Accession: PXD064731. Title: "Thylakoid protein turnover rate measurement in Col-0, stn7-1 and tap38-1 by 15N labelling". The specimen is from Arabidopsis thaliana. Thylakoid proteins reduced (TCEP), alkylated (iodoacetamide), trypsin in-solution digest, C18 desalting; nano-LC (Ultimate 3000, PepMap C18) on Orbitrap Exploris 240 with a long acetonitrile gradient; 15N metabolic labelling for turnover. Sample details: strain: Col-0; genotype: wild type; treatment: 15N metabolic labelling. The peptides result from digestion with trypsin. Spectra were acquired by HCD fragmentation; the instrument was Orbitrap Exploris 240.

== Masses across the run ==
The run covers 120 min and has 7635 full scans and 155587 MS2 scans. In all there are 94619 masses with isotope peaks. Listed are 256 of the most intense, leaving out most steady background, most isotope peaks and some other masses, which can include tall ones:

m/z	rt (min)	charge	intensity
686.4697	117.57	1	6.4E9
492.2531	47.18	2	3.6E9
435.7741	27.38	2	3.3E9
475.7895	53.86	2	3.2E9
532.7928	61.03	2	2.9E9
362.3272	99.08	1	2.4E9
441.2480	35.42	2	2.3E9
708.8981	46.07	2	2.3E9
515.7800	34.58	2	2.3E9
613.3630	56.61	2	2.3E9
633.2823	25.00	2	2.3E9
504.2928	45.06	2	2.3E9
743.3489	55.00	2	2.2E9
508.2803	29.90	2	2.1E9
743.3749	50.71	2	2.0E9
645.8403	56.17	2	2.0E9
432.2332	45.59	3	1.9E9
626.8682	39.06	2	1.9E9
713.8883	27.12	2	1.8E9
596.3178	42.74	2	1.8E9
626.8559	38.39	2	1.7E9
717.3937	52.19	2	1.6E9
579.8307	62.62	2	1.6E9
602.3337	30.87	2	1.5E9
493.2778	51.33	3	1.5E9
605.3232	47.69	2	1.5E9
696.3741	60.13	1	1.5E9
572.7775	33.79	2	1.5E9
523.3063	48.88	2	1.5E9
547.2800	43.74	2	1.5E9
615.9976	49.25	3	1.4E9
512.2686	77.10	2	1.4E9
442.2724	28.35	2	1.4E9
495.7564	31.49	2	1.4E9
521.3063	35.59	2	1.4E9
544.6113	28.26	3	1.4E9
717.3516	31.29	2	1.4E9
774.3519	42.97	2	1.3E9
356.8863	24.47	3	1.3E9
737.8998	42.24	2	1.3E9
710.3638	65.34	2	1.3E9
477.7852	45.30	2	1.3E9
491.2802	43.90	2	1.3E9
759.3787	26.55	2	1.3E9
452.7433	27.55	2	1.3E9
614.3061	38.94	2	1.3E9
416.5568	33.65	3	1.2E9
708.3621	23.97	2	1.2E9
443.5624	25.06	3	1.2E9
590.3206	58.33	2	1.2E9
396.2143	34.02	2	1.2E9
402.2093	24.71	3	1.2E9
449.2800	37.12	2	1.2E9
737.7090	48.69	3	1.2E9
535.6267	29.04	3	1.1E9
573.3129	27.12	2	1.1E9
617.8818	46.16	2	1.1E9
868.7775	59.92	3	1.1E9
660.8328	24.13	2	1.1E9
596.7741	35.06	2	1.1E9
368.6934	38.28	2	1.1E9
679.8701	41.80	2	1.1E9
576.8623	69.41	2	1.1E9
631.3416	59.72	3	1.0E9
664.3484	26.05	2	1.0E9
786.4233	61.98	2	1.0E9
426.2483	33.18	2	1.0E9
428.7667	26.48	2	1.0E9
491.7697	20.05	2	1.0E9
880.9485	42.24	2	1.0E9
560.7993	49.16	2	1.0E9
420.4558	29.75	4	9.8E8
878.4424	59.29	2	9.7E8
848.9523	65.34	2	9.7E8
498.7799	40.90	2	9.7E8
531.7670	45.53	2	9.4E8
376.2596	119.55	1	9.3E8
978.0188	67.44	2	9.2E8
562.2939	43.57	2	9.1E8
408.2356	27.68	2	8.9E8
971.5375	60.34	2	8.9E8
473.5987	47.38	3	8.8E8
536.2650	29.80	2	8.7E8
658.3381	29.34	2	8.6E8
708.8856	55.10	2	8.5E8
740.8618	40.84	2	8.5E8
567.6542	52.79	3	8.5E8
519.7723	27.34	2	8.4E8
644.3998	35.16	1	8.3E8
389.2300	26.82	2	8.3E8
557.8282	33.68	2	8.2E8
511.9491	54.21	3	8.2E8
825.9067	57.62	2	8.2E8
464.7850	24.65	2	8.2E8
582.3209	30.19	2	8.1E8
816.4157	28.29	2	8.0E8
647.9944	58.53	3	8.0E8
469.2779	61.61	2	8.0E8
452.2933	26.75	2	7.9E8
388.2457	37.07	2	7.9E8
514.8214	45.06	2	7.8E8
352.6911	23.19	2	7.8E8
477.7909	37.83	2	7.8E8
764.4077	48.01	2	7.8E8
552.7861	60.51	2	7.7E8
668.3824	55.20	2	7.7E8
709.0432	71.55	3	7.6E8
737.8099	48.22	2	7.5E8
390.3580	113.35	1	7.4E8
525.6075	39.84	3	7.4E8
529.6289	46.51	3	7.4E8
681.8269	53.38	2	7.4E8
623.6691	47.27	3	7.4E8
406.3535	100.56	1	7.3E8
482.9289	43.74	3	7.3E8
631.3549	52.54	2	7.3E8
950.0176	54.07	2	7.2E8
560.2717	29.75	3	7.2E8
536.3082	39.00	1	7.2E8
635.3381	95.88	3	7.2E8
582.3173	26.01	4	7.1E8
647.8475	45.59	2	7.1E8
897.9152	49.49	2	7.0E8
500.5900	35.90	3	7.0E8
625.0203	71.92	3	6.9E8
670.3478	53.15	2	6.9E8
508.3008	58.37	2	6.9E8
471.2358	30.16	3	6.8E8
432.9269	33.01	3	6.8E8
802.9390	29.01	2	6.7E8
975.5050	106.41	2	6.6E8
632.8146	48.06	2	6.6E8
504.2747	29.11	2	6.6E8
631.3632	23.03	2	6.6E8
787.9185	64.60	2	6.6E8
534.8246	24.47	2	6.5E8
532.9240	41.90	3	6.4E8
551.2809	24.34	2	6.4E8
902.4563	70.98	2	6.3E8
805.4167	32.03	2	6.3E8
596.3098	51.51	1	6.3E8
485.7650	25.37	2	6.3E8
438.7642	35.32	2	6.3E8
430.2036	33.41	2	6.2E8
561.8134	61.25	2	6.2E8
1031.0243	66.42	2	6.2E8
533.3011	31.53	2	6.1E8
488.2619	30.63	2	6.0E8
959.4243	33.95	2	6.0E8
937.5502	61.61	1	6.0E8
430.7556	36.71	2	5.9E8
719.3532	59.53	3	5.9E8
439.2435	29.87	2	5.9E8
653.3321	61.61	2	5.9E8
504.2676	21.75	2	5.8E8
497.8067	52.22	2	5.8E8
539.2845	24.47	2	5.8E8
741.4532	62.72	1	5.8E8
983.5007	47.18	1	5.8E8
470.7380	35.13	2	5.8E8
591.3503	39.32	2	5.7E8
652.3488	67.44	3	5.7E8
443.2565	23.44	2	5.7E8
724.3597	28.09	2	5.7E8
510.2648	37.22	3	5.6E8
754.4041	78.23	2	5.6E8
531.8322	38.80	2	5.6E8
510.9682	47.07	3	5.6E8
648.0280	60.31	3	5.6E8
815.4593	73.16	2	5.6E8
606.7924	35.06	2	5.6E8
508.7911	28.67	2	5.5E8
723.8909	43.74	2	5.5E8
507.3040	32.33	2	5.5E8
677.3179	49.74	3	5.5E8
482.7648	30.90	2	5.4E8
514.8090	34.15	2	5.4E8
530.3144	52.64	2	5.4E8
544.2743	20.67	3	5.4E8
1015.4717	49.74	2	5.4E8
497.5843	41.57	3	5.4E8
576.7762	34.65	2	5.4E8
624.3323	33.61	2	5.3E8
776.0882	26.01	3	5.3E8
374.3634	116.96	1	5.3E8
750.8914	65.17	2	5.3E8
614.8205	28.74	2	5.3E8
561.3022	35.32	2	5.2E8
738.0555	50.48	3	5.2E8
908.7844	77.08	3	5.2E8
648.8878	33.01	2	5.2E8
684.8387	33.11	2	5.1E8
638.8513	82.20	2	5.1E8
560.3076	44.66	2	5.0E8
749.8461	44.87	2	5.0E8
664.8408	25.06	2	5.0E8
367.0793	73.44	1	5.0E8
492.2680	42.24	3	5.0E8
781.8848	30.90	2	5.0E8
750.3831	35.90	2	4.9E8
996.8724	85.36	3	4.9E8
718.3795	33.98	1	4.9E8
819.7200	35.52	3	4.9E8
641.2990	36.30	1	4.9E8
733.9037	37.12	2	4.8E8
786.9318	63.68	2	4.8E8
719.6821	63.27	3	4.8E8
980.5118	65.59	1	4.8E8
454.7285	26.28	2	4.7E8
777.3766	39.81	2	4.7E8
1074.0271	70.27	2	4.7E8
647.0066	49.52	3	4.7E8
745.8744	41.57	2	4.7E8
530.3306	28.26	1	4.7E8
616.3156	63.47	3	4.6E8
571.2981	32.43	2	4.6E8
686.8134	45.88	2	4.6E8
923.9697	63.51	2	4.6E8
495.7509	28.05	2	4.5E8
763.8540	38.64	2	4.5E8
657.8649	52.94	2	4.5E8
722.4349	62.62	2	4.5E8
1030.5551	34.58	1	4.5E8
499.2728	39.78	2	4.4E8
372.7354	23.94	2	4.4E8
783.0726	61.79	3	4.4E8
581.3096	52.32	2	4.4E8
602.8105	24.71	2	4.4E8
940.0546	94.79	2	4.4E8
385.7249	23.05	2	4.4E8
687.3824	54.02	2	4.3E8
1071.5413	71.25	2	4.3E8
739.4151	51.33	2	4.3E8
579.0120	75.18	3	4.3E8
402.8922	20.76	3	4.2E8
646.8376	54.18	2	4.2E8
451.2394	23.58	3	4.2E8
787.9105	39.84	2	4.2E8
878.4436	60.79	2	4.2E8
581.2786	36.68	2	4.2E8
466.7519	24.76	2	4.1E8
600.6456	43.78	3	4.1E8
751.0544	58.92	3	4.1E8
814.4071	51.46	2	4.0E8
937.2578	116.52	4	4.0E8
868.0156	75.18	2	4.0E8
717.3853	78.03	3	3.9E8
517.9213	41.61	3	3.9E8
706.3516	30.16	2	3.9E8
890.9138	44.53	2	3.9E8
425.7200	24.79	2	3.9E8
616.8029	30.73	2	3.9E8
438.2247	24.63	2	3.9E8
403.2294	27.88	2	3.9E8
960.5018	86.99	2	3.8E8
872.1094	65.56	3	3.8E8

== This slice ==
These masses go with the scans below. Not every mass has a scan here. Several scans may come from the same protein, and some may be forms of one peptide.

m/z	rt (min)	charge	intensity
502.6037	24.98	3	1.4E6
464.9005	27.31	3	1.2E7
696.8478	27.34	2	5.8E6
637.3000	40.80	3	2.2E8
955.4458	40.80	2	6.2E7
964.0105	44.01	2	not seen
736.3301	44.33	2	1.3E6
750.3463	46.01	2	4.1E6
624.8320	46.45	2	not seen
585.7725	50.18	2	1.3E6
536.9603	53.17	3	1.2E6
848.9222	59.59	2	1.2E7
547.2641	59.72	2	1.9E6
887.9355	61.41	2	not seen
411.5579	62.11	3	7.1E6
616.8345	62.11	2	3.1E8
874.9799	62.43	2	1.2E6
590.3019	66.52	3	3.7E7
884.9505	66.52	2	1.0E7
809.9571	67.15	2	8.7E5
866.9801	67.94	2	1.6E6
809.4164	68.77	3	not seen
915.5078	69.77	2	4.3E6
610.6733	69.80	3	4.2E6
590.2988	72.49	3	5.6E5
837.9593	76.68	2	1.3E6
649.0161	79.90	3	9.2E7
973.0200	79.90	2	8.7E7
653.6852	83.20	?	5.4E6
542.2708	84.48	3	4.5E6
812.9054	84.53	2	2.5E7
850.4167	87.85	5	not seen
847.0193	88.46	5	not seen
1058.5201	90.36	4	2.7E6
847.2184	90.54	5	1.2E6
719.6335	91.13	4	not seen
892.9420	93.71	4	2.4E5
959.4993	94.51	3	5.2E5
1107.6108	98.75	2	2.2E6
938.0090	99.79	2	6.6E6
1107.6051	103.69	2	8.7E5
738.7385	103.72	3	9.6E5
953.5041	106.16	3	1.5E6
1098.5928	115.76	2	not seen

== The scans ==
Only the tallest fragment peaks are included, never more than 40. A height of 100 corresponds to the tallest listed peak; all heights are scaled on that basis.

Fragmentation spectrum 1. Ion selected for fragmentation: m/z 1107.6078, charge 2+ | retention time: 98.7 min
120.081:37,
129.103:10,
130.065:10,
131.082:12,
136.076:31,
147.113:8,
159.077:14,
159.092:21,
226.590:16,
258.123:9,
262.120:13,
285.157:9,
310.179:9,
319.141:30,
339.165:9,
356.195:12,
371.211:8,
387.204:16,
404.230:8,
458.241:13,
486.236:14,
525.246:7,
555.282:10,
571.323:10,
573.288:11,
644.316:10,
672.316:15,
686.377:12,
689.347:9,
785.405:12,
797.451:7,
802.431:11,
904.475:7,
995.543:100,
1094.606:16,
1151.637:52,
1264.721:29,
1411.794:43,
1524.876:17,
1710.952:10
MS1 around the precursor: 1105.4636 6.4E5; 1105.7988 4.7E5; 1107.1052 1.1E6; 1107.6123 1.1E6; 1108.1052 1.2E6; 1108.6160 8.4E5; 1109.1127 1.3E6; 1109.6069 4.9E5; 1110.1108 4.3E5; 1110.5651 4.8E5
Annotation:
- y1, 147.113
- y2, 310.179
- y7, 797.451
- y9, 995.543
- y10, 1094.606
- y11, 1151.637
- y12, 1264.721
- y13, 1411.794
- y14, 1524.876
- y15, 1710.952
- b2, 262.120
- b3, 319.141
- b6, 689.347
- b7, 802.431
- y1-H2O, 129.103
- b5-NH3, 486.236
- b6-NH3, 672.316
- b7-NH3, 785.405
- internal AW, 258.123
- internal NGL, 285.157
- internal NGLA, 356.195
- internal LAW, 371.211
- internal PTSSSL, 573.288
- imm. F, 120.081
- imm. Y, 136.076
- imm. W, 159.092
Suggested sequence: FNGLAWLFLGVPTSSSLLYK selected as M+1 (confident)

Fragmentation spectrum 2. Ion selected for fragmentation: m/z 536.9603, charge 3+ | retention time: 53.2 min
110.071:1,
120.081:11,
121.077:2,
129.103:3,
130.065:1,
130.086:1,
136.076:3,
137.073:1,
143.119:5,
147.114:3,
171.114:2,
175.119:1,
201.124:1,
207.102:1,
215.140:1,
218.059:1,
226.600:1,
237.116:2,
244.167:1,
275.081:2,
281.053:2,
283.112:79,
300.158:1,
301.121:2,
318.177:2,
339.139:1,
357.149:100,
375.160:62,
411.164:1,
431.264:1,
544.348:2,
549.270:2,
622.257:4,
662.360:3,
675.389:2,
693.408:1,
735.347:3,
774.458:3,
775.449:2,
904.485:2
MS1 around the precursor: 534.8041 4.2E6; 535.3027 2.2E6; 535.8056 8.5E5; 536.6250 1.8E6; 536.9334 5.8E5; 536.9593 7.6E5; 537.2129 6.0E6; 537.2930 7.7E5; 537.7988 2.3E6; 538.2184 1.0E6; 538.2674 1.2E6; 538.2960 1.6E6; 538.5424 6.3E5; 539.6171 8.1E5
Annotation:
- y1, 147.114
- y3, 318.177
- y4, 431.264
- y5, 544.348
- y6, 675.389
- y7, 774.458
- b4, 411.164
- b6, 622.257
- b7, 735.347
- y1-H2O, 129.103
- y1-NH3, 130.086
- imm. H, 110.071
Suggested sequence: GHTDPNIVVMLIGNK selected as M+1 (probable)
Likely interfering peptide: GLEILAAMEK, 2+, precursor 537.80. Ions: b2 171.114, b3 300.158, y5 549.270, y6 662.360, y8 904.485

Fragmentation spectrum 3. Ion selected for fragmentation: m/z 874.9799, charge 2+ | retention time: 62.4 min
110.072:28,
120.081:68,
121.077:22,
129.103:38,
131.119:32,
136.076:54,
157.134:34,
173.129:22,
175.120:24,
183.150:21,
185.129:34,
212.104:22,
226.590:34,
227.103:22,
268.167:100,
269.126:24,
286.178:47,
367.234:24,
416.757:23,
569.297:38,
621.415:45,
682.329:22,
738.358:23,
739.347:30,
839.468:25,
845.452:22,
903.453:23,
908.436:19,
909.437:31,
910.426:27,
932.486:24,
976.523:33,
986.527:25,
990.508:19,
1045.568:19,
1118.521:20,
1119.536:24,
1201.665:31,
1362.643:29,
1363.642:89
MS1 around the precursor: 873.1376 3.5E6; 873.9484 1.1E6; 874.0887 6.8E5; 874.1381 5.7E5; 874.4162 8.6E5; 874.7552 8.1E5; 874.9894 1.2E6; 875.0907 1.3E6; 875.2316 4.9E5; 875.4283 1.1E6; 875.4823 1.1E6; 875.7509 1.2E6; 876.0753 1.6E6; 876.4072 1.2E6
Annotation: -
Suggested sequence: no confident match

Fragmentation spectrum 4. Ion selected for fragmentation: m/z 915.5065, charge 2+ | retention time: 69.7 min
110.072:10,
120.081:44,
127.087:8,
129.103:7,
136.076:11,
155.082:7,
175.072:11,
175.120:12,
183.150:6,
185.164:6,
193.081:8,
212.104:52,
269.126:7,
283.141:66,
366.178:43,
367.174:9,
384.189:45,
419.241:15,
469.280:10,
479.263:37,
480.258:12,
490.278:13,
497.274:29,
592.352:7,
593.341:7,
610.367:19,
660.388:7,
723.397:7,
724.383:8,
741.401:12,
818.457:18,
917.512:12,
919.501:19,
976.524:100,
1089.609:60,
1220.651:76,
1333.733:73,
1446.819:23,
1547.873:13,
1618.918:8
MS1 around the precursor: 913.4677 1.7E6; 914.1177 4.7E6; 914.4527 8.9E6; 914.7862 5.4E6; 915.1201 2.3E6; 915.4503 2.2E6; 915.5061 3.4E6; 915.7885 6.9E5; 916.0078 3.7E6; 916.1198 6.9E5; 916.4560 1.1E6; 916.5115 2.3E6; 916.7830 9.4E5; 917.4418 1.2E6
Annotation:
- y1, 175.120
- y3, 419.241
- y4, 490.278
- y6, 660.388
- y8, 818.457
- y9, 919.501
- y10, 976.524
- y11, 1089.609
- y12, 1220.651
- y13, 1333.733
- y14, 1446.819
- y15, 1547.873
- y16, 1618.918
- b2, 212.104
- b3, 283.141
- b4, 384.189
- b5, 497.274
- b7, 741.401
- y10-NH3++, 480.258
- b4-H2O, 366.178
- b5-H2O, 479.263
- b6-H2O, 592.352
- a5, 469.280
- imm. F, 120.081
Suggested sequence: PNATIIMLGTGTGIAPFR (confident)

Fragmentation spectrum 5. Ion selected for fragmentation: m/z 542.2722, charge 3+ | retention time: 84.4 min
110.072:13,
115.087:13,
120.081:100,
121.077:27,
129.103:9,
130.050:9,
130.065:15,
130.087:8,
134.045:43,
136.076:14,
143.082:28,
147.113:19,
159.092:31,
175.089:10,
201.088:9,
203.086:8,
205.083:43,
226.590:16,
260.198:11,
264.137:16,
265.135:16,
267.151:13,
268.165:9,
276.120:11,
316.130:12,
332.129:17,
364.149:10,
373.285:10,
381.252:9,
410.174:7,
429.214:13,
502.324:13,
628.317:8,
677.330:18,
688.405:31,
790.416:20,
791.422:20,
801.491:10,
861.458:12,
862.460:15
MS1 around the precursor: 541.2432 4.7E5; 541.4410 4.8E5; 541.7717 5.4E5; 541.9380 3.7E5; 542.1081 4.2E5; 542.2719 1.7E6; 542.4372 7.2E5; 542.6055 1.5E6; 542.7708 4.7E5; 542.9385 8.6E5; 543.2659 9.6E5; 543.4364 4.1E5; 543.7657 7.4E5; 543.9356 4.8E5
Annotation:
- y1, 147.113
- y2, 260.198
- y3, 373.285
- y4, 502.324
- y5, 688.405
- y6, 801.491
- b2, 203.086
- b3, 332.129
- y1-H2O, 129.103
- y1-NH3, 130.087
- a2, 175.089
- internal AEY, 364.149
- internal ELW, 429.214
- imm. Y, 136.076
- imm. W, 159.092
Suggested sequence: MAEYAEELWELLK (confident)

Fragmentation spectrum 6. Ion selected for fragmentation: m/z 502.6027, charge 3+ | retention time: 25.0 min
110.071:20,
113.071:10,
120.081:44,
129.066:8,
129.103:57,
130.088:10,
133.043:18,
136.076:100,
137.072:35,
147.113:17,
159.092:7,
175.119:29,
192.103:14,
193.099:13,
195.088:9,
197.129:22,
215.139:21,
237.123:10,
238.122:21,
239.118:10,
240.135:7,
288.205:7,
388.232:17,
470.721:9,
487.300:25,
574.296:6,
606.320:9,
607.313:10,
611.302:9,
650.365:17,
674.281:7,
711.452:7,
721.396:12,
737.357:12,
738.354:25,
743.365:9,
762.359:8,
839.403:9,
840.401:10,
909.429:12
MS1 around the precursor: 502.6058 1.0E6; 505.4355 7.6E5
Annotation:
- y1, 175.119
- y3, 388.232
- y4, 487.300
- y5, 650.365
- y6, 721.396
- a2, 215.139
- imm. Y, 136.076
Suggested sequence: IEKVEGEAYVNVR (probable)

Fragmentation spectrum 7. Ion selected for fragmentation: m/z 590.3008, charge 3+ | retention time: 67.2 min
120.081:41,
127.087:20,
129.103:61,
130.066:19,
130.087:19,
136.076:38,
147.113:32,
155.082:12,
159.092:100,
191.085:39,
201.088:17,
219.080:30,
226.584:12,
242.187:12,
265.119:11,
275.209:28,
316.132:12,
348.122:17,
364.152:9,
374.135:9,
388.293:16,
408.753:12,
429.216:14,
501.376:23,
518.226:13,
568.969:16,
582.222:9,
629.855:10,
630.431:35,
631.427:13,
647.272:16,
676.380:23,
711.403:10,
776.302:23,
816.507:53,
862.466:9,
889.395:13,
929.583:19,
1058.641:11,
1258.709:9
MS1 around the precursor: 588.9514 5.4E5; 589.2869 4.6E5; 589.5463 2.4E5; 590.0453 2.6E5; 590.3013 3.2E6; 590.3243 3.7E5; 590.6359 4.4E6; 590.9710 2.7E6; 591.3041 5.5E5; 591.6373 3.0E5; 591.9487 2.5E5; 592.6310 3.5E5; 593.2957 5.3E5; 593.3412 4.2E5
Annotation:
- y1, 147.113
- y2, 275.209
- y3, 388.293
- y4, 501.376
- y6, 816.507
- y6++, 408.753
- y7, 929.583
- y10, 1258.709
- y10++, 629.855
- b2, 219.080
- b3, 348.122
- b5, 582.222
- y1-H2O, 129.103
- y1-NH3, 130.087
- b2-CH4SO, 155.082
- b5-CH4SO, 518.226
- b6-CH4SO, 647.272
- b8-CH4SO, 889.395
- a2, 191.085
- parent-CH4SO+++, 568.969
- internal AE, 201.088
- internal LK, 242.187
- internal WE, 316.132
- internal AEY, 364.152
- internal ELW, 429.216
- imm. Y, 136.076
- imm. W, 159.092
Suggested sequence: M[Oxidation]AEYAEELWELLKK (confident)

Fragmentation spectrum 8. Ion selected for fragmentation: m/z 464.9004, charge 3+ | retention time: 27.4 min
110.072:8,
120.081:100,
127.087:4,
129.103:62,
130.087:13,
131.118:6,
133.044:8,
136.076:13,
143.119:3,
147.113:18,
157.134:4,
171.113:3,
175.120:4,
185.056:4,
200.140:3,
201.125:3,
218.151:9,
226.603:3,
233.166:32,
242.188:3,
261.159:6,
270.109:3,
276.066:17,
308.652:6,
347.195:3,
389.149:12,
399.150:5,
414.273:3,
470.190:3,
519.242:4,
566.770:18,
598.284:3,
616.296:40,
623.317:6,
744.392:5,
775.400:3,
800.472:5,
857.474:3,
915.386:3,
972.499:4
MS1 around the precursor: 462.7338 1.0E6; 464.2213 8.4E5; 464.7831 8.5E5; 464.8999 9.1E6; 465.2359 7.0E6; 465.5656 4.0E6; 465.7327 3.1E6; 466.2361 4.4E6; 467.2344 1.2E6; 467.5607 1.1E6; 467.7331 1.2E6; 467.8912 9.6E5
Annotation:
- y1, 147.113
- y2, 218.151
- y3, 347.195
- y5, 519.242
- y6, 616.296
- y6++, 308.652
- y7, 744.392
- y8, 857.474
- y9, 972.499
- y10++, 566.770
- y11++, 623.317
- b2, 261.159
- y1-H2O, 129.103
- y1-NH3, 130.087
- y2-H2O, 200.140
- y2-NH3, 201.125
- y6-H2O, 598.284
- a2, 233.166
- internal LK, 242.188
- internal PGD, 270.109
- internal C[Carbamidomethyl]D, 276.066
- internal LC[Carbamidomethyl]D, 389.149
- internal PGDE, 399.150
- internal PGDEA, 470.190
- imm. F, 120.081
- imm. C(cam), 133.044
Suggested sequence: FLC[Carbamidomethyl]DLKPGDEAK (confident)

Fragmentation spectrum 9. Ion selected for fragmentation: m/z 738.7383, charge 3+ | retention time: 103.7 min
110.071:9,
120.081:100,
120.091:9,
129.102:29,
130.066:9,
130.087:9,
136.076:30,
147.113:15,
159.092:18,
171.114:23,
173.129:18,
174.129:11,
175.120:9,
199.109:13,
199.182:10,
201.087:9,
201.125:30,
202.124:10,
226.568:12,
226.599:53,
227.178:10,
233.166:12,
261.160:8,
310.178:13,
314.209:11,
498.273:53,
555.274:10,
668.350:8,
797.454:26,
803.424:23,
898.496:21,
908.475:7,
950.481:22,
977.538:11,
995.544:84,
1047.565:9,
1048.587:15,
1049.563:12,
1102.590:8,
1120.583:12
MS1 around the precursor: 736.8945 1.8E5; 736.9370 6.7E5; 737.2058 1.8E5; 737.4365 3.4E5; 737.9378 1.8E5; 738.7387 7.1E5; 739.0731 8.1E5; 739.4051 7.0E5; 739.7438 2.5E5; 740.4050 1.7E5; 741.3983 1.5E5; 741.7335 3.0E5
Annotation:
- y1, 147.113
- y2, 310.178
- y7, 797.454
- y8, 898.496
- y9, 995.544
- y9++, 498.273
- b7, 803.424
- b8, 950.481
- b10, 1120.583
- y1-H2O, 129.102
- y1-NH3, 130.087
- y9-H2O, 977.538
- b10-H2O, 1102.590
- internal GL, 171.114
- internal SL-CO, 173.129
- internal PT, 199.109
- internal LL-CO, 199.182
- internal SL, 201.125
- internal LL, 227.178
- internal LF-CO, 233.166
- internal LF, 261.160
- internal SLL, 314.209
- imm. F, 120.081
- imm. Y, 136.076
- imm. W, 159.092
Suggested sequence: FN[Deamidated]GLAWLFLGVPTSSSLLYK (probable)

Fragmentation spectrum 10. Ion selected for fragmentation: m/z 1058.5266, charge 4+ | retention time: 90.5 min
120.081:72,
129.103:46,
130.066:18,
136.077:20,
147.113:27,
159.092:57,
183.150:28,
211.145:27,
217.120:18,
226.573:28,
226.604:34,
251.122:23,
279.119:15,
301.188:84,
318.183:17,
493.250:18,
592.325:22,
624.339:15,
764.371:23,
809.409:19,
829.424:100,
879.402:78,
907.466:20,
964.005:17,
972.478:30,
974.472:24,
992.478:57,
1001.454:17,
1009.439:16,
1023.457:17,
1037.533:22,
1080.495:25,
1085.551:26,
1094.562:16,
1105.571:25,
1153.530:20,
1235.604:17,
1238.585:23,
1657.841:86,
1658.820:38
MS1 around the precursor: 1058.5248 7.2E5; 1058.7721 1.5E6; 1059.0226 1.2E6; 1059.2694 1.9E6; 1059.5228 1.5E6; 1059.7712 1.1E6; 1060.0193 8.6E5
Annotation:
- y1, 147.113
- y6, 809.409
- y7, 972.478
- y8, 1085.551
- y14, 1657.841
- y14++, 829.424
- y16++, 907.466
- y17++, 964.005
- y18++, 1037.533
- y28+++, 1094.562
- b2, 279.119
- y1-H2O, 129.103
- y2-NH3++, 130.066
- a2, 251.122
- internal FLG, 318.183
- imm. F, 120.081
- imm. Y, 136.077
- imm. W, 159.092
Suggested sequence: MFFEEHEDYKFNGLAWLFLGVPTSSSLLYKEEFEK (probable)

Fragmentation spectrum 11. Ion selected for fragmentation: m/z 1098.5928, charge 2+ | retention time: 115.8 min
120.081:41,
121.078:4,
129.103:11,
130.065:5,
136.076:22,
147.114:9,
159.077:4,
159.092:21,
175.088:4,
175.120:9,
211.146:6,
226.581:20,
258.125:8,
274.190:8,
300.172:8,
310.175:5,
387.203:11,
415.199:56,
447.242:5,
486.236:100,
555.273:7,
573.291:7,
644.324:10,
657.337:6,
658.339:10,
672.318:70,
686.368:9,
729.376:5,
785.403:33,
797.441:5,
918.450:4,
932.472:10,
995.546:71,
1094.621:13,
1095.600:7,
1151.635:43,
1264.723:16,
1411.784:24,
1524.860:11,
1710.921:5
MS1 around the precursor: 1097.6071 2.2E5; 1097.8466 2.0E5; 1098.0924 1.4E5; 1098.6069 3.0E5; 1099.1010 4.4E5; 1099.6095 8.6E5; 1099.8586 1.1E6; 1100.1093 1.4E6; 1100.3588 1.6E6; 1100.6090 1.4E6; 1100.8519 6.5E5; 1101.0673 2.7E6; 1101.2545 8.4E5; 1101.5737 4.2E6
Compared with scan 9, this peptide measures about 18.02 Da lighter. The peaks in common include scan 9's y1, y2, y7 and y9. Shifted by that mass: that scan's b7 to 785.403, b8 to 932.472.
Annotation:
- y1, 147.114
- y2, 310.175
- y7, 797.441
- y9, 995.546
- y10, 1094.621
- y11, 1151.635
- y12, 1264.723
- y13, 1411.784
- y14, 1524.860
- b4, 415.199
- b5, 486.236
- b6, 672.318
- b7, 785.403
- b8, 932.472
- y1-H2O, 129.103
- a4, 387.203
- a6, 644.324
- internal AW, 258.125
- internal WL, 300.172
- internal WLF, 447.242
- internal PTSSSL, 573.291
- imm. F, 120.081
- imm. Y, 136.076
- imm. W, 159.092
Suggested sequence: FN[Ammonia-loss]GLAWLFLGVPTSSSLLYK (likely)

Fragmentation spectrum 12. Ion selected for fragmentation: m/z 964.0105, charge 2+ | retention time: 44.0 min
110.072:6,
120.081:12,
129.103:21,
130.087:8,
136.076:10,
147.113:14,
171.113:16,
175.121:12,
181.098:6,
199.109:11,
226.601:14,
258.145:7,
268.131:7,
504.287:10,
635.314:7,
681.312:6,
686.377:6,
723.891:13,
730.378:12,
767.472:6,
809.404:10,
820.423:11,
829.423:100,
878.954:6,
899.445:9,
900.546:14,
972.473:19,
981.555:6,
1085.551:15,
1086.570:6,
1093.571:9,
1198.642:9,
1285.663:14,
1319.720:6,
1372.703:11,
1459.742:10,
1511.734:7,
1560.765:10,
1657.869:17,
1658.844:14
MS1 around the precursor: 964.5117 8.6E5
Compared with scan 10, the neutral mass is about 2304.07 Da lighter. Recurring here: that scan's y1, y6, y7, y8 and y14++.
Annotation:
- y1, 147.113
- y5, 681.312
- y6, 809.404
- y7, 972.473
- y8, 1085.551
- y9, 1198.642
- y10, 1285.663
- y11, 1372.703
- y12, 1459.742
- y12++, 730.378
- y13, 1560.765
- y14++, 829.423
- y15++, 878.954
- b2, 171.113
- y1-H2O, 129.103
- y1-NH3, 130.087
- y2-H2O, 258.145
- y14-H2O++, 820.423
- internal PT-H2O, 181.098
- internal PT, 199.109
- imm. F, 120.081
- imm. Y, 136.076
Suggested sequence: LGVPTSSSLLYKEEFEK (confident)

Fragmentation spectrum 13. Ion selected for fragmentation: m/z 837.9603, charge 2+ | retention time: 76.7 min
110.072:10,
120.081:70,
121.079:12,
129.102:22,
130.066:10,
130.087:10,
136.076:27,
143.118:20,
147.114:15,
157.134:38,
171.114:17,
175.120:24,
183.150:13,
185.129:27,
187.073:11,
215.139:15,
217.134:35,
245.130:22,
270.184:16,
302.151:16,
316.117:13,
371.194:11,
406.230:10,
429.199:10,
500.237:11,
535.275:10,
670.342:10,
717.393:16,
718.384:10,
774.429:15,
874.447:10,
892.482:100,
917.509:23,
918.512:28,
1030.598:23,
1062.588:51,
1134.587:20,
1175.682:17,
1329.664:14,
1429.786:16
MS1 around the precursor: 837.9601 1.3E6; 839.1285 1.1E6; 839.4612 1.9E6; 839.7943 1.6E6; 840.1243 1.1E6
Annotation:
- y1, 147.114
- y4, 406.230
- y5, 535.275
- y8, 892.482
- y10, 1062.588
- y11, 1175.682
- b2, 185.129
- b4, 371.194
- b5, 500.237
- b7, 670.342
- y1-H2O, 129.102
- y1-NH3, 130.087
- a2, 157.134
- internal LG-CO, 143.118
- internal LG, 171.114
- internal AD, 187.073
- internal PF-CO, 217.134
- internal PF, 245.130
- internal ADE, 316.117
- internal LADE, 429.199
- imm. F, 120.081
Suggested sequence: ALADELGIPFLETSAK (confident)

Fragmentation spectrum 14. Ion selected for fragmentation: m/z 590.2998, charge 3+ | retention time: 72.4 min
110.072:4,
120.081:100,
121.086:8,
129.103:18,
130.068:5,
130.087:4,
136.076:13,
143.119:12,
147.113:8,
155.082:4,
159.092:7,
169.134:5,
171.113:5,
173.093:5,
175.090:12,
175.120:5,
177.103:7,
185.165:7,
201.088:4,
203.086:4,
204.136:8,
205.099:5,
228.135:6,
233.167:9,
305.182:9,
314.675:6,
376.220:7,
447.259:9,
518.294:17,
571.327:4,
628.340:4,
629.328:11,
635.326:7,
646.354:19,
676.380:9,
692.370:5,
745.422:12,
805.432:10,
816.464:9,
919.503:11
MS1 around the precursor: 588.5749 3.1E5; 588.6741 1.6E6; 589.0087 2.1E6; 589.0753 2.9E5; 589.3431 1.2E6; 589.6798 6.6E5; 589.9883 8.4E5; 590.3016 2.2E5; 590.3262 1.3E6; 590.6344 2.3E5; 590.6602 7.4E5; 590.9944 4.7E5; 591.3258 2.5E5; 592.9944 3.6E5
Annotation: -
Suggested sequence: no peptide assigned

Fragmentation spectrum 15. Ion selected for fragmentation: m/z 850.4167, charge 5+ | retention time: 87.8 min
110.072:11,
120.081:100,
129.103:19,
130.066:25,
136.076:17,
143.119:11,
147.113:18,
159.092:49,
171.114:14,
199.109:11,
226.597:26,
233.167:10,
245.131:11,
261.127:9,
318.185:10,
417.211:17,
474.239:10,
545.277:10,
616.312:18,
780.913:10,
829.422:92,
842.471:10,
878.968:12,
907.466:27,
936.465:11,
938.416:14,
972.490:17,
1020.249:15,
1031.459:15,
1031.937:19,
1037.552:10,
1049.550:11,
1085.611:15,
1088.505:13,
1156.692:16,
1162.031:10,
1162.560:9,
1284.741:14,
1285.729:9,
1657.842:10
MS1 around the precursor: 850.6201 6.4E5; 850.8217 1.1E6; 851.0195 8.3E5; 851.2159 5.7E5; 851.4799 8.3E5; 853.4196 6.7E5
Annotation:
- y1, 147.113
- y7, 972.490
- y13++, 780.913
- y14, 1657.842
- y14++, 829.422
- y15++, 878.968
- y16++, 907.466
- y18++, 1037.552
- b15++, 938.416
- b16++, 1031.459
- y1-H2O, 129.103
- y2-NH3++, 130.066
- internal GL-CO, 143.119
- internal GL, 171.114
- internal PT, 199.109
- internal FLG, 318.185
- imm. H, 110.072
- imm. F, 120.081
- imm. Y, 136.076
- imm. W, 159.092
Suggested sequence: M[Oxidation]FFEEHEDYKFN[Deamidated]GLAWLFLGVPTSSSLLYKEEFEK (possible)

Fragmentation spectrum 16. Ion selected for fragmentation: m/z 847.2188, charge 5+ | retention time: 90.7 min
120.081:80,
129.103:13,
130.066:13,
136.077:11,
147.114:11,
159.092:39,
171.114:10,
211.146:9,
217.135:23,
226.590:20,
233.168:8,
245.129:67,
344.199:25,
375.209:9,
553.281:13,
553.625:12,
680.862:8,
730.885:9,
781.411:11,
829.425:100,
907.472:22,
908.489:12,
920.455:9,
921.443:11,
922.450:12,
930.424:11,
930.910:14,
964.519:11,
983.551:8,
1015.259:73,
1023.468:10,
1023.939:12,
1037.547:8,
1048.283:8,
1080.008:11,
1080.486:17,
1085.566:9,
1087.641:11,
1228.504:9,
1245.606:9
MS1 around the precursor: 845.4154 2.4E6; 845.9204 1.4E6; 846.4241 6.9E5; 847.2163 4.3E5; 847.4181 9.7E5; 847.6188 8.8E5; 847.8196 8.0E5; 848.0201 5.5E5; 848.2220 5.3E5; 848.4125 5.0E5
Annotation:
- y1, 147.114
- y8, 1085.566
- y14++, 829.425
- y14+++, 553.281
- y16++, 907.472
- y18++, 1037.547
- y1-H2O, 129.103
- imm. F, 120.081
- imm. Y, 136.077
- imm. W, 159.092
Suggested sequence: MFFEEHEDYKFN[Deamidated]GLAWLFLGVPTSSSLLYKEEFEK (possible); alternatively MFFEEHEDYKFNGLAWLFLGVPTSSSLLYKEEFEK selected as M+1 (unlikely)
The 1 Da shift has two readings: isotope or deamidation.

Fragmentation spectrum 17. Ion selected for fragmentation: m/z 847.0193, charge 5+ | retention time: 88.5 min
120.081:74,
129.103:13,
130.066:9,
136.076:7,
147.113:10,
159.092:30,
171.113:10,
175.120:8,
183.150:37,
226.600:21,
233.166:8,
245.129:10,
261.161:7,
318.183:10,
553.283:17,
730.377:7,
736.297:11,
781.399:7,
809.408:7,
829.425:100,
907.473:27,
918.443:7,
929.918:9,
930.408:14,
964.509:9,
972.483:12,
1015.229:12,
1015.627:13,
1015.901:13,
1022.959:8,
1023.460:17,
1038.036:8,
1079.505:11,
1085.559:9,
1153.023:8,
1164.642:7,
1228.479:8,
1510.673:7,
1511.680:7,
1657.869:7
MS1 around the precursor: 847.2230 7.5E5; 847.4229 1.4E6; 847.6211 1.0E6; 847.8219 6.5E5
The same neutral mass as scan 10, in a different charge state, but 2 min earlier. The peaks in common include scan 10's y1, y6, y7, y8, y14, y14++ and y16++.
Annotation:
- y1, 147.113
- y6, 809.408
- y7, 972.483
- y8, 1085.559
- y12++, 730.377
- y14, 1657.869
- y14++, 829.425
- y14+++, 553.283
- y16++, 907.473
- b9, 1228.479
- b15++, 929.918
- b16++, 1022.959
- b17++, 1079.505
- b18++, 1153.023
- y1-H2O, 129.103
- y2-NH3++, 130.066
- internal GL, 171.113
- internal LF-CO, 233.166
- internal LF, 261.161
- internal FLG, 318.183
- imm. F, 120.081
- imm. Y, 136.076
- imm. W, 159.092
- b16++ isotope, 1023.460
Suggested sequence: MFFEEHEDYKFNGLAWLFLGVPTSSSLLYKEEFEK (probable)

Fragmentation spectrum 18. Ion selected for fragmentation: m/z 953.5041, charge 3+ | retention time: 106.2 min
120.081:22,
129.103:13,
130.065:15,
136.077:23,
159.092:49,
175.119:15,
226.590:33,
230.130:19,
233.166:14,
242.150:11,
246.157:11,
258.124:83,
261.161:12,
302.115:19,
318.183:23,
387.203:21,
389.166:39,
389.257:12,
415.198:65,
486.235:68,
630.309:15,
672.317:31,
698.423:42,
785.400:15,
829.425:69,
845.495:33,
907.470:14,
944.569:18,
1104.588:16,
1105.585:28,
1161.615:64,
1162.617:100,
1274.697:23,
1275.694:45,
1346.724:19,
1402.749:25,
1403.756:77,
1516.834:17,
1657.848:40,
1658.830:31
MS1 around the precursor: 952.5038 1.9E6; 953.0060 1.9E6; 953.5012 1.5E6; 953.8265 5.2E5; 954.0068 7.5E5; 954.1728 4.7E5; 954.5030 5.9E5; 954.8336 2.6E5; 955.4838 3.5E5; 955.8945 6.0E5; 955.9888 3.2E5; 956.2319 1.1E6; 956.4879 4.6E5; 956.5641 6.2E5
Annotation:
- y14, 1657.848
- y14++, 829.425
- y16++, 907.470
- b3, 302.115
- b4, 415.198
- b5, 486.235
- b6, 672.317
- b7, 785.400
- y1-H2O, 129.103
- a4, 387.203
- internal GLA, 242.150
- internal FLG, 318.183
- imm. F, 120.081
- imm. Y, 136.077
- imm. W, 159.092
Suggested sequence: FN[Ammonia-loss]GLAWLFLGVPTSSSLLYKEEFEK (possible)

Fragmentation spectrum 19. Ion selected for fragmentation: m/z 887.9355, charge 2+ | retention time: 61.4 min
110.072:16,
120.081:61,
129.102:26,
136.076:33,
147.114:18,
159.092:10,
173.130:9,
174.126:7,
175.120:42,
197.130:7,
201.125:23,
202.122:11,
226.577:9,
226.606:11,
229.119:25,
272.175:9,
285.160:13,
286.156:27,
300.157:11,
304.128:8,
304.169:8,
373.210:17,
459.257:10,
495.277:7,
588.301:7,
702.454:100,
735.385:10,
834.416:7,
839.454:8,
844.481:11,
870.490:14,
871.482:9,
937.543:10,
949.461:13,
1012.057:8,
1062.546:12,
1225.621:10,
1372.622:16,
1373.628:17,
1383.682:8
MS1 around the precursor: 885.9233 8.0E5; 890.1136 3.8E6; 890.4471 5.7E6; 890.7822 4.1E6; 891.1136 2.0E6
Annotation:
- y1, 147.114
- y3, 373.210
- y5, 588.301
- y8, 949.461
- y9, 1062.546
- y10, 1225.621
- y12, 1383.682
- b2, 229.119
- y1-H2O, 129.102
- a2, 201.125
- imm. F, 120.081
- imm. Y, 136.076
Suggested sequence: VEYSAYLDVFSQPEK (confident)

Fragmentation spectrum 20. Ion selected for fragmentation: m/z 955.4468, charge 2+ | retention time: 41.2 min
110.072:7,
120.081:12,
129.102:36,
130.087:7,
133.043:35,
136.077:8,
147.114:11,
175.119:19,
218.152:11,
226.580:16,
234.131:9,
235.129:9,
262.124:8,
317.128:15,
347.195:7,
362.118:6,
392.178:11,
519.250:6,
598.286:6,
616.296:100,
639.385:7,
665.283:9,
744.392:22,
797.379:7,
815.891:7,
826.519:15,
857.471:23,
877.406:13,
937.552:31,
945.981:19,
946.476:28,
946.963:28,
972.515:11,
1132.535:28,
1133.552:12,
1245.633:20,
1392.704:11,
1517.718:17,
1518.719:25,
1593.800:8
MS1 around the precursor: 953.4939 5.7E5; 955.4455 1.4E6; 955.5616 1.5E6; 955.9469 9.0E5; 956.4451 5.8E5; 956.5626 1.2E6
Compared with scan 8, this peptide measures about 517.20 Da heavier. The peaks in common include that scan's y1, y2, y3, y5, y6, y7, y8 and y9.
Annotation:
- y1, 147.114
- y2, 218.152
- y3, 347.195
- y5, 519.250
- y6, 616.296
- y7, 744.392
- y8, 857.471
- y9, 972.515
- y10, 1132.535
- y11, 1245.633
- y12, 1392.704
- y14, 1593.800
- y14++, 797.379
- y15++, 877.406
- b3, 317.128
- b6, 665.283
- y1-NH3, 130.087
- y6-H2O, 598.286
- a2, 129.102
- internal C[Carbamidomethyl]SN, 362.118
- imm. F, 120.081
- imm. C(cam), 133.043
Suggested sequence: GVC[Carbamidomethyl]SNFLC[Carbamidomethyl]DLKPGDEAK (confident)

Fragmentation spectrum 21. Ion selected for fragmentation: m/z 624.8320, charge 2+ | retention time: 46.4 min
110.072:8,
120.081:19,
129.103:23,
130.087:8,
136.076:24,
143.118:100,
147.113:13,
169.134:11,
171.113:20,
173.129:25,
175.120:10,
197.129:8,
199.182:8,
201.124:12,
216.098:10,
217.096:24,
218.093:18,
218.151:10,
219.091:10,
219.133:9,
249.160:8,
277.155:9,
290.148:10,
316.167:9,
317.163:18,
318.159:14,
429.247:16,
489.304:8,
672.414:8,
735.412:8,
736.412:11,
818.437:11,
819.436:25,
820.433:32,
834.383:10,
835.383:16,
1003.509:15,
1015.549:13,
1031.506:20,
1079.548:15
Annotation:
- y1, 147.113
- y2, 218.151
- y5, 489.304
- y7, 735.412
- b2, 171.113
- b10, 1031.506
- y1-H2O, 129.103
- y1-NH3, 130.087
- y2-NH3, 201.124
- a2, 143.118
- a10, 1003.509
Suggested sequence: GIDDIM[Oxidation]VSLAAK (probable)

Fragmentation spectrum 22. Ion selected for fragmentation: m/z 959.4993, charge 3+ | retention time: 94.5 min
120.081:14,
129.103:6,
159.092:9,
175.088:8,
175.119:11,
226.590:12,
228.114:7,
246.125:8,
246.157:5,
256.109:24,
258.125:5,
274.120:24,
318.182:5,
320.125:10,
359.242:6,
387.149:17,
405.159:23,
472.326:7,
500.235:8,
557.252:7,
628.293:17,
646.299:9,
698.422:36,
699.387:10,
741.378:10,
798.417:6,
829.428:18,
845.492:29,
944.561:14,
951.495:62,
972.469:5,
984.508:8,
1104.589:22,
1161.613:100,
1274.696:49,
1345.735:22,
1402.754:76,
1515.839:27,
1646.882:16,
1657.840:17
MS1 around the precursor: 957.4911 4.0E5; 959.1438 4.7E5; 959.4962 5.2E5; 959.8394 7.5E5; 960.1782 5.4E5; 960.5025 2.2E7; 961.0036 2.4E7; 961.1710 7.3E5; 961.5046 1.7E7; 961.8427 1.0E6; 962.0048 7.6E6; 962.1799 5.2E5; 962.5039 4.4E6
Compared with scan 9, this peptide measures about 662.28 Da heavier. Shifted by that mass, divided by the ion's charge: that scan's y2 to 972.469 (y7 here), y9 to 1657.840 (y14 here), y9++ to 829.428 (y14++ here).
Annotation:
- y7, 972.469
- y14, 1657.840
- y14++, 829.428
- b3, 320.125
- y1-H2O, 129.103
- imm. F, 120.081
- imm. W, 159.092
Suggested sequence: FN[Deamidated]GLAWLFLGVPTSSSLLYKEEFEK (possible)

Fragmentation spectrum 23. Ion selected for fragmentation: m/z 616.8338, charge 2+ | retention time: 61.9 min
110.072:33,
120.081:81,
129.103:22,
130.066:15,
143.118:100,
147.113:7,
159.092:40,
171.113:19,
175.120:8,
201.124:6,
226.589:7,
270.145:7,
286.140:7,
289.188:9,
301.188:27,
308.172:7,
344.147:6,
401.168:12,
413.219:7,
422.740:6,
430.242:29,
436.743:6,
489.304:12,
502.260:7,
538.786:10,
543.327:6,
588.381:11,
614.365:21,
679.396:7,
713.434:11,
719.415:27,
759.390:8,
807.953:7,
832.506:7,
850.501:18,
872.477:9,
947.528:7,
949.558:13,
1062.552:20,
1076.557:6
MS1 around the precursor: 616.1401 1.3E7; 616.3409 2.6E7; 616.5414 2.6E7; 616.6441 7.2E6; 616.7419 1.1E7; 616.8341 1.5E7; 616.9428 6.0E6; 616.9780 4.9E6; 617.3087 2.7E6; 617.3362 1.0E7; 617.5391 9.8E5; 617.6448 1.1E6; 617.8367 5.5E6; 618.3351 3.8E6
Relative to scan 21, this peptide measures about 16.00 Da lighter. The peaks in common include that scan's b2, y1 and y5. Shifted by that mass: that scan's y7 to 719.415.
Annotation:
- y1, 147.113
- y3, 289.188
- y5, 489.304
- y6, 588.381
- y7, 719.415
- y8, 832.506
- y9, 947.528
- y10, 1062.552
- b2, 171.113
- b3, 286.140
- b4, 401.168
- y1-H2O, 129.103
- y2-NH3, 201.124
- a2, 143.118
- internal IDD, 344.147
Suggested sequence: GIDDIMVSLAAK (confident)
Likely interfering peptide: LNHHLSGLFGVSSLAWTGHLVHVAIPASR, 5+, precursor 616.14. Ions: y1 175.120, y4 430.242, y5 543.327, y6 614.365, y7 713.434, b7 759.390, b8 872.477, y9 949.558

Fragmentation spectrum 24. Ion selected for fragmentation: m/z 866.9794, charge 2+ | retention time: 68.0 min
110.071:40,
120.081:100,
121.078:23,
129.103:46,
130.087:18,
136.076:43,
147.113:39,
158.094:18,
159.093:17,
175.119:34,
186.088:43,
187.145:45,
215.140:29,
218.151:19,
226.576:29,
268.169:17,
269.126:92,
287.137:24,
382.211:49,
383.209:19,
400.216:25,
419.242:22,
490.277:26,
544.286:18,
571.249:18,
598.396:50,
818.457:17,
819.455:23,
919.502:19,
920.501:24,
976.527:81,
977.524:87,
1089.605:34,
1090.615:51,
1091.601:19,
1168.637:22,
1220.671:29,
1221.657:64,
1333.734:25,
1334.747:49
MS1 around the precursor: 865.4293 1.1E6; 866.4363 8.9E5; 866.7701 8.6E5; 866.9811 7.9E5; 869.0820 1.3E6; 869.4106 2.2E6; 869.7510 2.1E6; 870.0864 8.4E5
Relative to scan 4, the neutral mass is about 97.05 Da lighter. Recurring here: that scan's y1, y3, y4, y8, y9, y10, y11 and y13. Moved by the same mass: that scan's b3 to 186.088 (b2 here), b4 to 287.137 (b3 here), b5 to 400.216 (b4 here).
Annotation:
- y1, 175.119
- y3, 419.242
- y4, 490.277
- y8, 818.457
- y9, 919.502
- y10, 976.527
- y11, 1089.605
- y13, 1333.734
- b2, 186.088
- b3, 287.137
- b4, 400.216
- b3-H2O, 269.126
- b4-H2O, 382.211
- a2, 158.094
- internal TI-CO, 187.145
- internal TI, 215.140
- imm. F, 120.081
- y10 isotope, 977.524
Suggested sequence: NATIIMLGTGTGIAPFR (confident)

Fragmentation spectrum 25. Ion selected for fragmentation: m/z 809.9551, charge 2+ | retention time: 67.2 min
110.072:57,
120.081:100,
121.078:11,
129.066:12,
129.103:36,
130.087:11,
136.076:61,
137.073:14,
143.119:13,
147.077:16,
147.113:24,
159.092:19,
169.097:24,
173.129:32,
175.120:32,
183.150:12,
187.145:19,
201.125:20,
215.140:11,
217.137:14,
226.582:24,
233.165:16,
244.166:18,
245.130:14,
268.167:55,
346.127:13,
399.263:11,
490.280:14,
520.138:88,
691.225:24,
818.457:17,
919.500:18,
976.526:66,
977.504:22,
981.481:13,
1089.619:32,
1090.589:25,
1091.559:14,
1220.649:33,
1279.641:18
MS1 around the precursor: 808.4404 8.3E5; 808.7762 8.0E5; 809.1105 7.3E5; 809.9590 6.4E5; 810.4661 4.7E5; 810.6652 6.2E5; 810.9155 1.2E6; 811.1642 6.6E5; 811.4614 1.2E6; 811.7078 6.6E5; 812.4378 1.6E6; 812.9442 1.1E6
Relative to scan 24, the neutral mass is about 114.05 Da lighter. Recurring here: scan 24's y1, y4, y8, y9, y10 and y11.
Annotation:
- y1, 175.120
- y4, 490.280
- y8, 818.457
- y9, 919.500
- y10, 976.526
- y11, 1089.619
- y12, 1220.649
- b4, 399.263
- b3-H2O, 268.167
- imm. F, 120.081
Suggested sequence: ATIIMLGTGTGIAPFR (probable)

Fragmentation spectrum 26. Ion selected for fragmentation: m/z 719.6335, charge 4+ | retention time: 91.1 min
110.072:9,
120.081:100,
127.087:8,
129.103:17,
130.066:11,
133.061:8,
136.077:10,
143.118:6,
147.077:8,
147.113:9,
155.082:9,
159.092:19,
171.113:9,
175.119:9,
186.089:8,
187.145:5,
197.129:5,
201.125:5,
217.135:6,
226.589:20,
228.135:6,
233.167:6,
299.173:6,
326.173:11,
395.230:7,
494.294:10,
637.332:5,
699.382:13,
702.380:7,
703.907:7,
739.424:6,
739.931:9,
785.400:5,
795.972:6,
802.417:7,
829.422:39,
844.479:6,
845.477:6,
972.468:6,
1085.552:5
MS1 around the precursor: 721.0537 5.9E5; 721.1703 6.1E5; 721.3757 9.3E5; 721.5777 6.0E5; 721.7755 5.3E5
Relative to scan 12, this peptide measures about 948.50 Da heavier. The peaks in common include scan 12's y1, y7, y8 and y14++.
Annotation:
- y1, 147.113
- y7, 972.468
- y8, 1085.552
- y14++, 829.422
- b7, 802.417
- y1-H2O, 129.103
- y2-NH3++, 130.066
- b7-NH3, 785.400
- internal GL-CO, 143.118
- internal GL, 171.113
- internal VP, 197.129
- internal SL, 201.125
- imm. F, 120.081
- imm. Y, 136.077
- imm. W, 159.092
Suggested sequence: FNGLAWLFLGVPTSSSLLYKEEFEK (possible)

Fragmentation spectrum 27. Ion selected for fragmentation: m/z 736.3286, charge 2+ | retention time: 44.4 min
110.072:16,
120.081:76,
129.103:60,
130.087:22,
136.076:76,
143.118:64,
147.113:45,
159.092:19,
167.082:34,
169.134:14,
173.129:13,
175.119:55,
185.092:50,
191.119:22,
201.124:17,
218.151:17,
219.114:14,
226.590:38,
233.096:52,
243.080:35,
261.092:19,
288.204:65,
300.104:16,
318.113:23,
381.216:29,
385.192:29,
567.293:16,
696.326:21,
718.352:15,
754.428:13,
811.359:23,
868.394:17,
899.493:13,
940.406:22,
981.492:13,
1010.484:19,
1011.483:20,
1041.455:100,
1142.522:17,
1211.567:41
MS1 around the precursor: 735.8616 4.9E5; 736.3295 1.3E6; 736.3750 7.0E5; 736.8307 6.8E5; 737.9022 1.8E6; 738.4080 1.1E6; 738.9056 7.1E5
Annotation:
- y1, 147.113
- y2, 218.151
- y3, 381.216
- y4, 567.293
- y6, 811.359
- y7, 940.406
- y8, 1041.455
- y10, 1211.567
- b2, 261.092
- b3, 318.113
- y1-H2O, 129.103
- y1-NH3, 130.087
- y2-NH3, 201.124
- b2-H2O, 243.080
- b3-H2O, 300.104
- a2, 233.096
- imm. Y, 136.076
- imm. W, 159.092
Suggested sequence: EMGITEDEWYAK (confident)

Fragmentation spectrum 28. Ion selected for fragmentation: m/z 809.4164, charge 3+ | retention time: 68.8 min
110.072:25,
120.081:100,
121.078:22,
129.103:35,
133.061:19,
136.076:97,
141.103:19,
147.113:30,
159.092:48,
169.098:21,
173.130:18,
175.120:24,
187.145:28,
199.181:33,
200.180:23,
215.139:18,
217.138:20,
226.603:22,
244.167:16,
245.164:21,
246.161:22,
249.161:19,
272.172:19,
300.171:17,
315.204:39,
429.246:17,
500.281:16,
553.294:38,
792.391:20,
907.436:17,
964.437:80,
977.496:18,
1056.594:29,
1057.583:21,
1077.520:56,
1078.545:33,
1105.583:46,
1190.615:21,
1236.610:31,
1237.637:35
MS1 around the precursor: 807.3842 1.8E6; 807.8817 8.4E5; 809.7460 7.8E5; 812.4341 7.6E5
Annotation:
- y1, 147.113
- y3, 315.204
- y4, 429.246
- y5, 500.281
- y7, 792.391
- y9, 964.437
- y10, 1077.520
- y11, 1190.615
- b2, 300.171
- b9, 1105.583
- b9++, 553.294
- b10, 1236.610
- y1-H2O, 129.103
- a2, 272.172
- internal PA-CO, 141.103
- internal PA, 169.098
- imm. H, 110.072
- imm. Y, 136.076
- imm. W, 159.092
Suggested sequence: LWQIHVAEQMILGDYEANPAK (confident)

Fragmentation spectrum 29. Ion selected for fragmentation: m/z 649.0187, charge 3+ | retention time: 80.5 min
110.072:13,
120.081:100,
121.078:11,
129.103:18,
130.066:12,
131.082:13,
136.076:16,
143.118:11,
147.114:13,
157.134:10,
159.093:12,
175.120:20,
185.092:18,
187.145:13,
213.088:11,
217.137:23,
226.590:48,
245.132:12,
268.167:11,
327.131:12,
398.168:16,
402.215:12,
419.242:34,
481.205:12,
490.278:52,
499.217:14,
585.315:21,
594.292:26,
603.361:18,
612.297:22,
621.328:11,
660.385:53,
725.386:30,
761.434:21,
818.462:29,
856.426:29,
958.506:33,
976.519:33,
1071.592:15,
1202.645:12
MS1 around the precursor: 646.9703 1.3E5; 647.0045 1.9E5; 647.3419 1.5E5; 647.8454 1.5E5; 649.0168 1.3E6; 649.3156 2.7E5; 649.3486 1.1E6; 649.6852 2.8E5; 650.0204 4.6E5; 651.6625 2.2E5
Compared with scan 4, this peptide measures about 115.04 Da heavier. Shared peaks include that scan's y1, y3, y4, y6, y8 and y10. Moved by the same mass: that scan's b2 to 327.131 (b3 here), b3 to 398.168 (b4 here), b4 to 499.217 (b5 here), b5 to 612.297 (b6 here), b7 to 856.426 (b8 here).
Annotation:
- y1, 175.120
- y3, 419.242
- y4, 490.278
- y5, 603.361
- y6, 660.385
- y7, 761.434
- y8, 818.462
- y10, 976.519
- b2, 213.088
- b3, 327.131
- b4, 398.168
- b5, 499.217
- b6, 612.297
- b7, 725.386
- b8, 856.426
- y3-NH3, 402.215
- y10-H2O, 958.506
- y11-H2O, 1071.592
- y12-H2O, 1202.645
- b5-H2O, 481.205
- b6-H2O, 594.292
- a2, 185.092
- internal IM-CO, 217.137
- internal IM, 245.132
- imm. F, 120.081
Suggested sequence: DPNATIIMLGTGTGIAPFR (confident)

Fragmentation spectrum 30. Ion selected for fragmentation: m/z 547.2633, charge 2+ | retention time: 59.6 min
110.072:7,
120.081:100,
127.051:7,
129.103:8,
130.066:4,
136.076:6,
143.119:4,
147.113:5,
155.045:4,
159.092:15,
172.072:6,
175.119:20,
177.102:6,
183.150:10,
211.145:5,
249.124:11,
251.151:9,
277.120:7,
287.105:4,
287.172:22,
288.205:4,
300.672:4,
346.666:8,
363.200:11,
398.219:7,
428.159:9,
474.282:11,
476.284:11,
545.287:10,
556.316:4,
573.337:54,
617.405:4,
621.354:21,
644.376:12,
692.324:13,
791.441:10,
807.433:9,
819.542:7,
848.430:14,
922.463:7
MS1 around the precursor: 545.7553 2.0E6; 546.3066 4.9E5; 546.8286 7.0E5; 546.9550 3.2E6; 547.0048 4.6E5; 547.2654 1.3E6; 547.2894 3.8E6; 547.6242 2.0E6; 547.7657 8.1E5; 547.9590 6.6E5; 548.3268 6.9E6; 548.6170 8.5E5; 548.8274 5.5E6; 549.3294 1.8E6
Annotation:
- y1, 175.119
- y2, 288.205
- y3, 474.282
- y4, 621.354
- y5, 807.433
- y6, 922.463
- b2, 172.072
- b2-NH3, 155.045
- imm. F, 120.081
- imm. W, 159.092
Suggested sequence: GNDWFWIR (confident)
Likely interfering peptide: LHFFM[Oxidation]VGFAPLTSR, 3+, precursor 546.95. Ions: b2 251.151, y3 363.200, b3 398.219, y4 476.284, b4 545.287, y5 573.337, y6 644.376, b5 692.324, y7 791.441

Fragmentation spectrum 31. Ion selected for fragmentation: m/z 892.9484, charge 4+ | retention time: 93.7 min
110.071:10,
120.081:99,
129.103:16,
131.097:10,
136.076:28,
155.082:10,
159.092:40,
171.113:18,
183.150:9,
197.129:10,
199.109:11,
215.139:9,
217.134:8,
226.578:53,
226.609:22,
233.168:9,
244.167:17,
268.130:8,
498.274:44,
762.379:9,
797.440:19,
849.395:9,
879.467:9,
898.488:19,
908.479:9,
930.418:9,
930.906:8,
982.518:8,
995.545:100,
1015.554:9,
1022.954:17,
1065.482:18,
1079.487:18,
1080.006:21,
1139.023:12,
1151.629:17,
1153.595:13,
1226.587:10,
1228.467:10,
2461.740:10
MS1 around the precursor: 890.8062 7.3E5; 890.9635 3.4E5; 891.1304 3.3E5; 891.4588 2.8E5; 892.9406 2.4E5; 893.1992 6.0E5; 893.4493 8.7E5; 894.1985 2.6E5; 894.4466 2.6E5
Relative to scan 17, the neutral mass is about 662.30 Da lighter. The peaks in common include scan 17's b9, b16++ and b17++. Shifted by that mass, divided by the ion's charge: that scan's y14++ to 498.274 (y9++ here).
Annotation:
- y7, 797.440
- y8, 898.488
- y9, 995.545
- y9++, 498.274
- y11, 1151.629
- b9, 1228.467
- b16++, 1022.954
- b17++, 1079.487
- y1-H2O, 129.103
- internal GL, 171.113
- internal VP, 197.129
- internal PT, 199.109
- imm. H, 110.071
- imm. F, 120.081
- imm. Y, 136.076
- imm. W, 159.092
Suggested sequence: MFFEEHEDYKFNGLAWLFLGVPTSSSLLYK (possible)

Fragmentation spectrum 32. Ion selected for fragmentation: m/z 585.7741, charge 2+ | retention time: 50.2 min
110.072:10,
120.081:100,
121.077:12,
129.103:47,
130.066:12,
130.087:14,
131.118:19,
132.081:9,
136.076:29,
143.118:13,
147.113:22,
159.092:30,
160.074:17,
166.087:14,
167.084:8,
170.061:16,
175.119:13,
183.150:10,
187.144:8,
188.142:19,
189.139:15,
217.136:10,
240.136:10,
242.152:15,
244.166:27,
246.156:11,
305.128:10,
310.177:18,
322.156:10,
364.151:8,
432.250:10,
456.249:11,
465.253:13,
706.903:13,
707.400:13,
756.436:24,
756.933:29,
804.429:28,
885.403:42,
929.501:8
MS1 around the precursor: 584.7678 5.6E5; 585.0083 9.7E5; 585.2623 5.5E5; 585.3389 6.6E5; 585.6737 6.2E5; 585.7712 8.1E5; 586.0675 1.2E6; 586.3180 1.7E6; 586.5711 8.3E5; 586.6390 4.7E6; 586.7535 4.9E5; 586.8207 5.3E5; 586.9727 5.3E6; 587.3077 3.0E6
Annotation:
- y1, 147.113
- y2, 310.177
- y6, 885.403
- y1-H2O, 129.103
- y1-NH3, 130.087
- imm. Y, 136.076
- imm. W, 159.092
Suggested sequence: DGIDW[Dioxidation]LEYK (unlikely)

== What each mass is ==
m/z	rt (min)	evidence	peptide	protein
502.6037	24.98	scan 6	IEKVEGEAYVNVR	MEC18.18
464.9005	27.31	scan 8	FLC[Carbamidomethyl]DLKPGDEAK	LFNR1
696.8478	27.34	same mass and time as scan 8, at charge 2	FLC[Carbamidomethyl]DLKPGDEAK	LFNR1
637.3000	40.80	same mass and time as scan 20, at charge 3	GVC[Carbamidomethyl]SNFLC[Carbamidomethyl]DLKPGDEAK	LFNR1
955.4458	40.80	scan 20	GVC[Carbamidomethyl]SNFLC[Carbamidomethyl]DLKPGDEAK	LFNR1
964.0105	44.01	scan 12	LGVPTSSSLLYKEEFEK	LFNR1
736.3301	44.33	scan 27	EMGITEDEWYAK	PTAC10
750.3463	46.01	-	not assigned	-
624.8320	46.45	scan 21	GIDDIM[Oxidation]VSLAAK	LFNR1
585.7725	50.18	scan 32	DGIDW[Dioxidation]LEYK (only a guess)	LFNR1, if the peptide is right
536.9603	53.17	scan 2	GHTDPNIVVMLIGNK selected as M+1	RABA1A
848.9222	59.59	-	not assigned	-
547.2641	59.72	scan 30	GNDWFWIR	PTAC10
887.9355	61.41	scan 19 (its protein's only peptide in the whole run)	VEYSAYLDVFSQPEK	ATO (rests on one peptide)
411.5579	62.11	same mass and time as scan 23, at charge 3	GIDDIMVSLAAK	LFNR1
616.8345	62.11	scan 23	GIDDIMVSLAAK	LFNR1
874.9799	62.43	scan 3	not assigned	-
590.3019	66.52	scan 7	M[Oxidation]AEYAEELWELLKK	LFNR1
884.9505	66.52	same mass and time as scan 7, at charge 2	M[Oxidation]AEYAEELWELLKK	LFNR1
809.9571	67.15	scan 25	ATIIMLGTGTGIAPFR	LFNR1
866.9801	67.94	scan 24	NATIIMLGTGTGIAPFR	LFNR1
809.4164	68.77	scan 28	LWQIHVAEQMILGDYEANPAK	PTAC10
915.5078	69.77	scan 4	PNATIIMLGTGTGIAPFR	LFNR1
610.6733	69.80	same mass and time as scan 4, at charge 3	PNATIIMLGTGTGIAPFR	LFNR1
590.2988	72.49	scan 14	not assigned	-
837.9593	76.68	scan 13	ALADELGIPFLETSAK	RABD1
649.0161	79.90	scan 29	DPNATIIMLGTGTGIAPFR	LFNR1
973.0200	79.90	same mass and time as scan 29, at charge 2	DPNATIIMLGTGTGIAPFR	LFNR1
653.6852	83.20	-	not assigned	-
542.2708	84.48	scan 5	MAEYAEELWELLK	LFNR1
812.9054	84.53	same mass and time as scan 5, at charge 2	MAEYAEELWELLK	LFNR1
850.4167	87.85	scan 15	M[Oxidation]FFEEHEDYKFN[Deamidated]GLAWLFLGVPTSSSLLYKEEFEK (only a guess)	LFNR1, if the peptide is right
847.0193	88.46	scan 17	MFFEEHEDYKFNGLAWLFLGVPTSSSLLYKEEFEK	LFNR1
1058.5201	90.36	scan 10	MFFEEHEDYKFNGLAWLFLGVPTSSSLLYKEEFEK	LFNR1
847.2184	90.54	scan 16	MFFEEHEDYKFN[Deamidated]GLAWLFLGVPTSSSLLYKEEFEK (only a guess)	LFNR1, if the peptide is right
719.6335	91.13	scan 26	FNGLAWLFLGVPTSSSLLYKEEFEK (uncertain)	LFNR1, if the peptide is right
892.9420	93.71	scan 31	MFFEEHEDYKFNGLAWLFLGVPTSSSLLYK (uncertain)	LFNR1, if the peptide is right
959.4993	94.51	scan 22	FN[Deamidated]GLAWLFLGVPTSSSLLYKEEFEK (uncertain)	LFNR1, if the peptide is right
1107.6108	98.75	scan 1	FNGLAWLFLGVPTSSSLLYK selected as M+1	LFNR1
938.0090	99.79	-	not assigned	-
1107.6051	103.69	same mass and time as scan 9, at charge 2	FN[Deamidated]GLAWLFLGVPTSSSLLYK	LFNR1
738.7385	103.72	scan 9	FN[Deamidated]GLAWLFLGVPTSSSLLYK	LFNR1
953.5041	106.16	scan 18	FN[Ammonia-loss]GLAWLFLGVPTSSSLLYKEEFEK (only a guess)	LFNR1, if the peptide is right
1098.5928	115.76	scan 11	FN[Ammonia-loss]GLAWLFLGVPTSSSLLYK (uncertain)	LFNR1, if the peptide is right

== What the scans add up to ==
- Scans 1, 4, 5, 7, 8, 9, 10, 12, 17, 20, 21, 23, 24, 25 and 29: 12 peptides of Ferredoxin--NADP reductase, leaf isozyme 1, chloroplastic (LFNR1, Q9FKW6). These scans cover residues 176-192, 206-224, 230-264, 297-310 and 326-337 of its 360 residues. Scans 11, 15, 16, 18, 22, 26, 31 and 32 may belong here too.
- Scans 27, 28 and 30: 3 peptides of Protein PLASTID TRANSCRIPTIONALLY ACTIVE 10 (PTAC10, F4JF21). These scans cover residues 127-138, 304-311 and 404-424 of its 668 residues.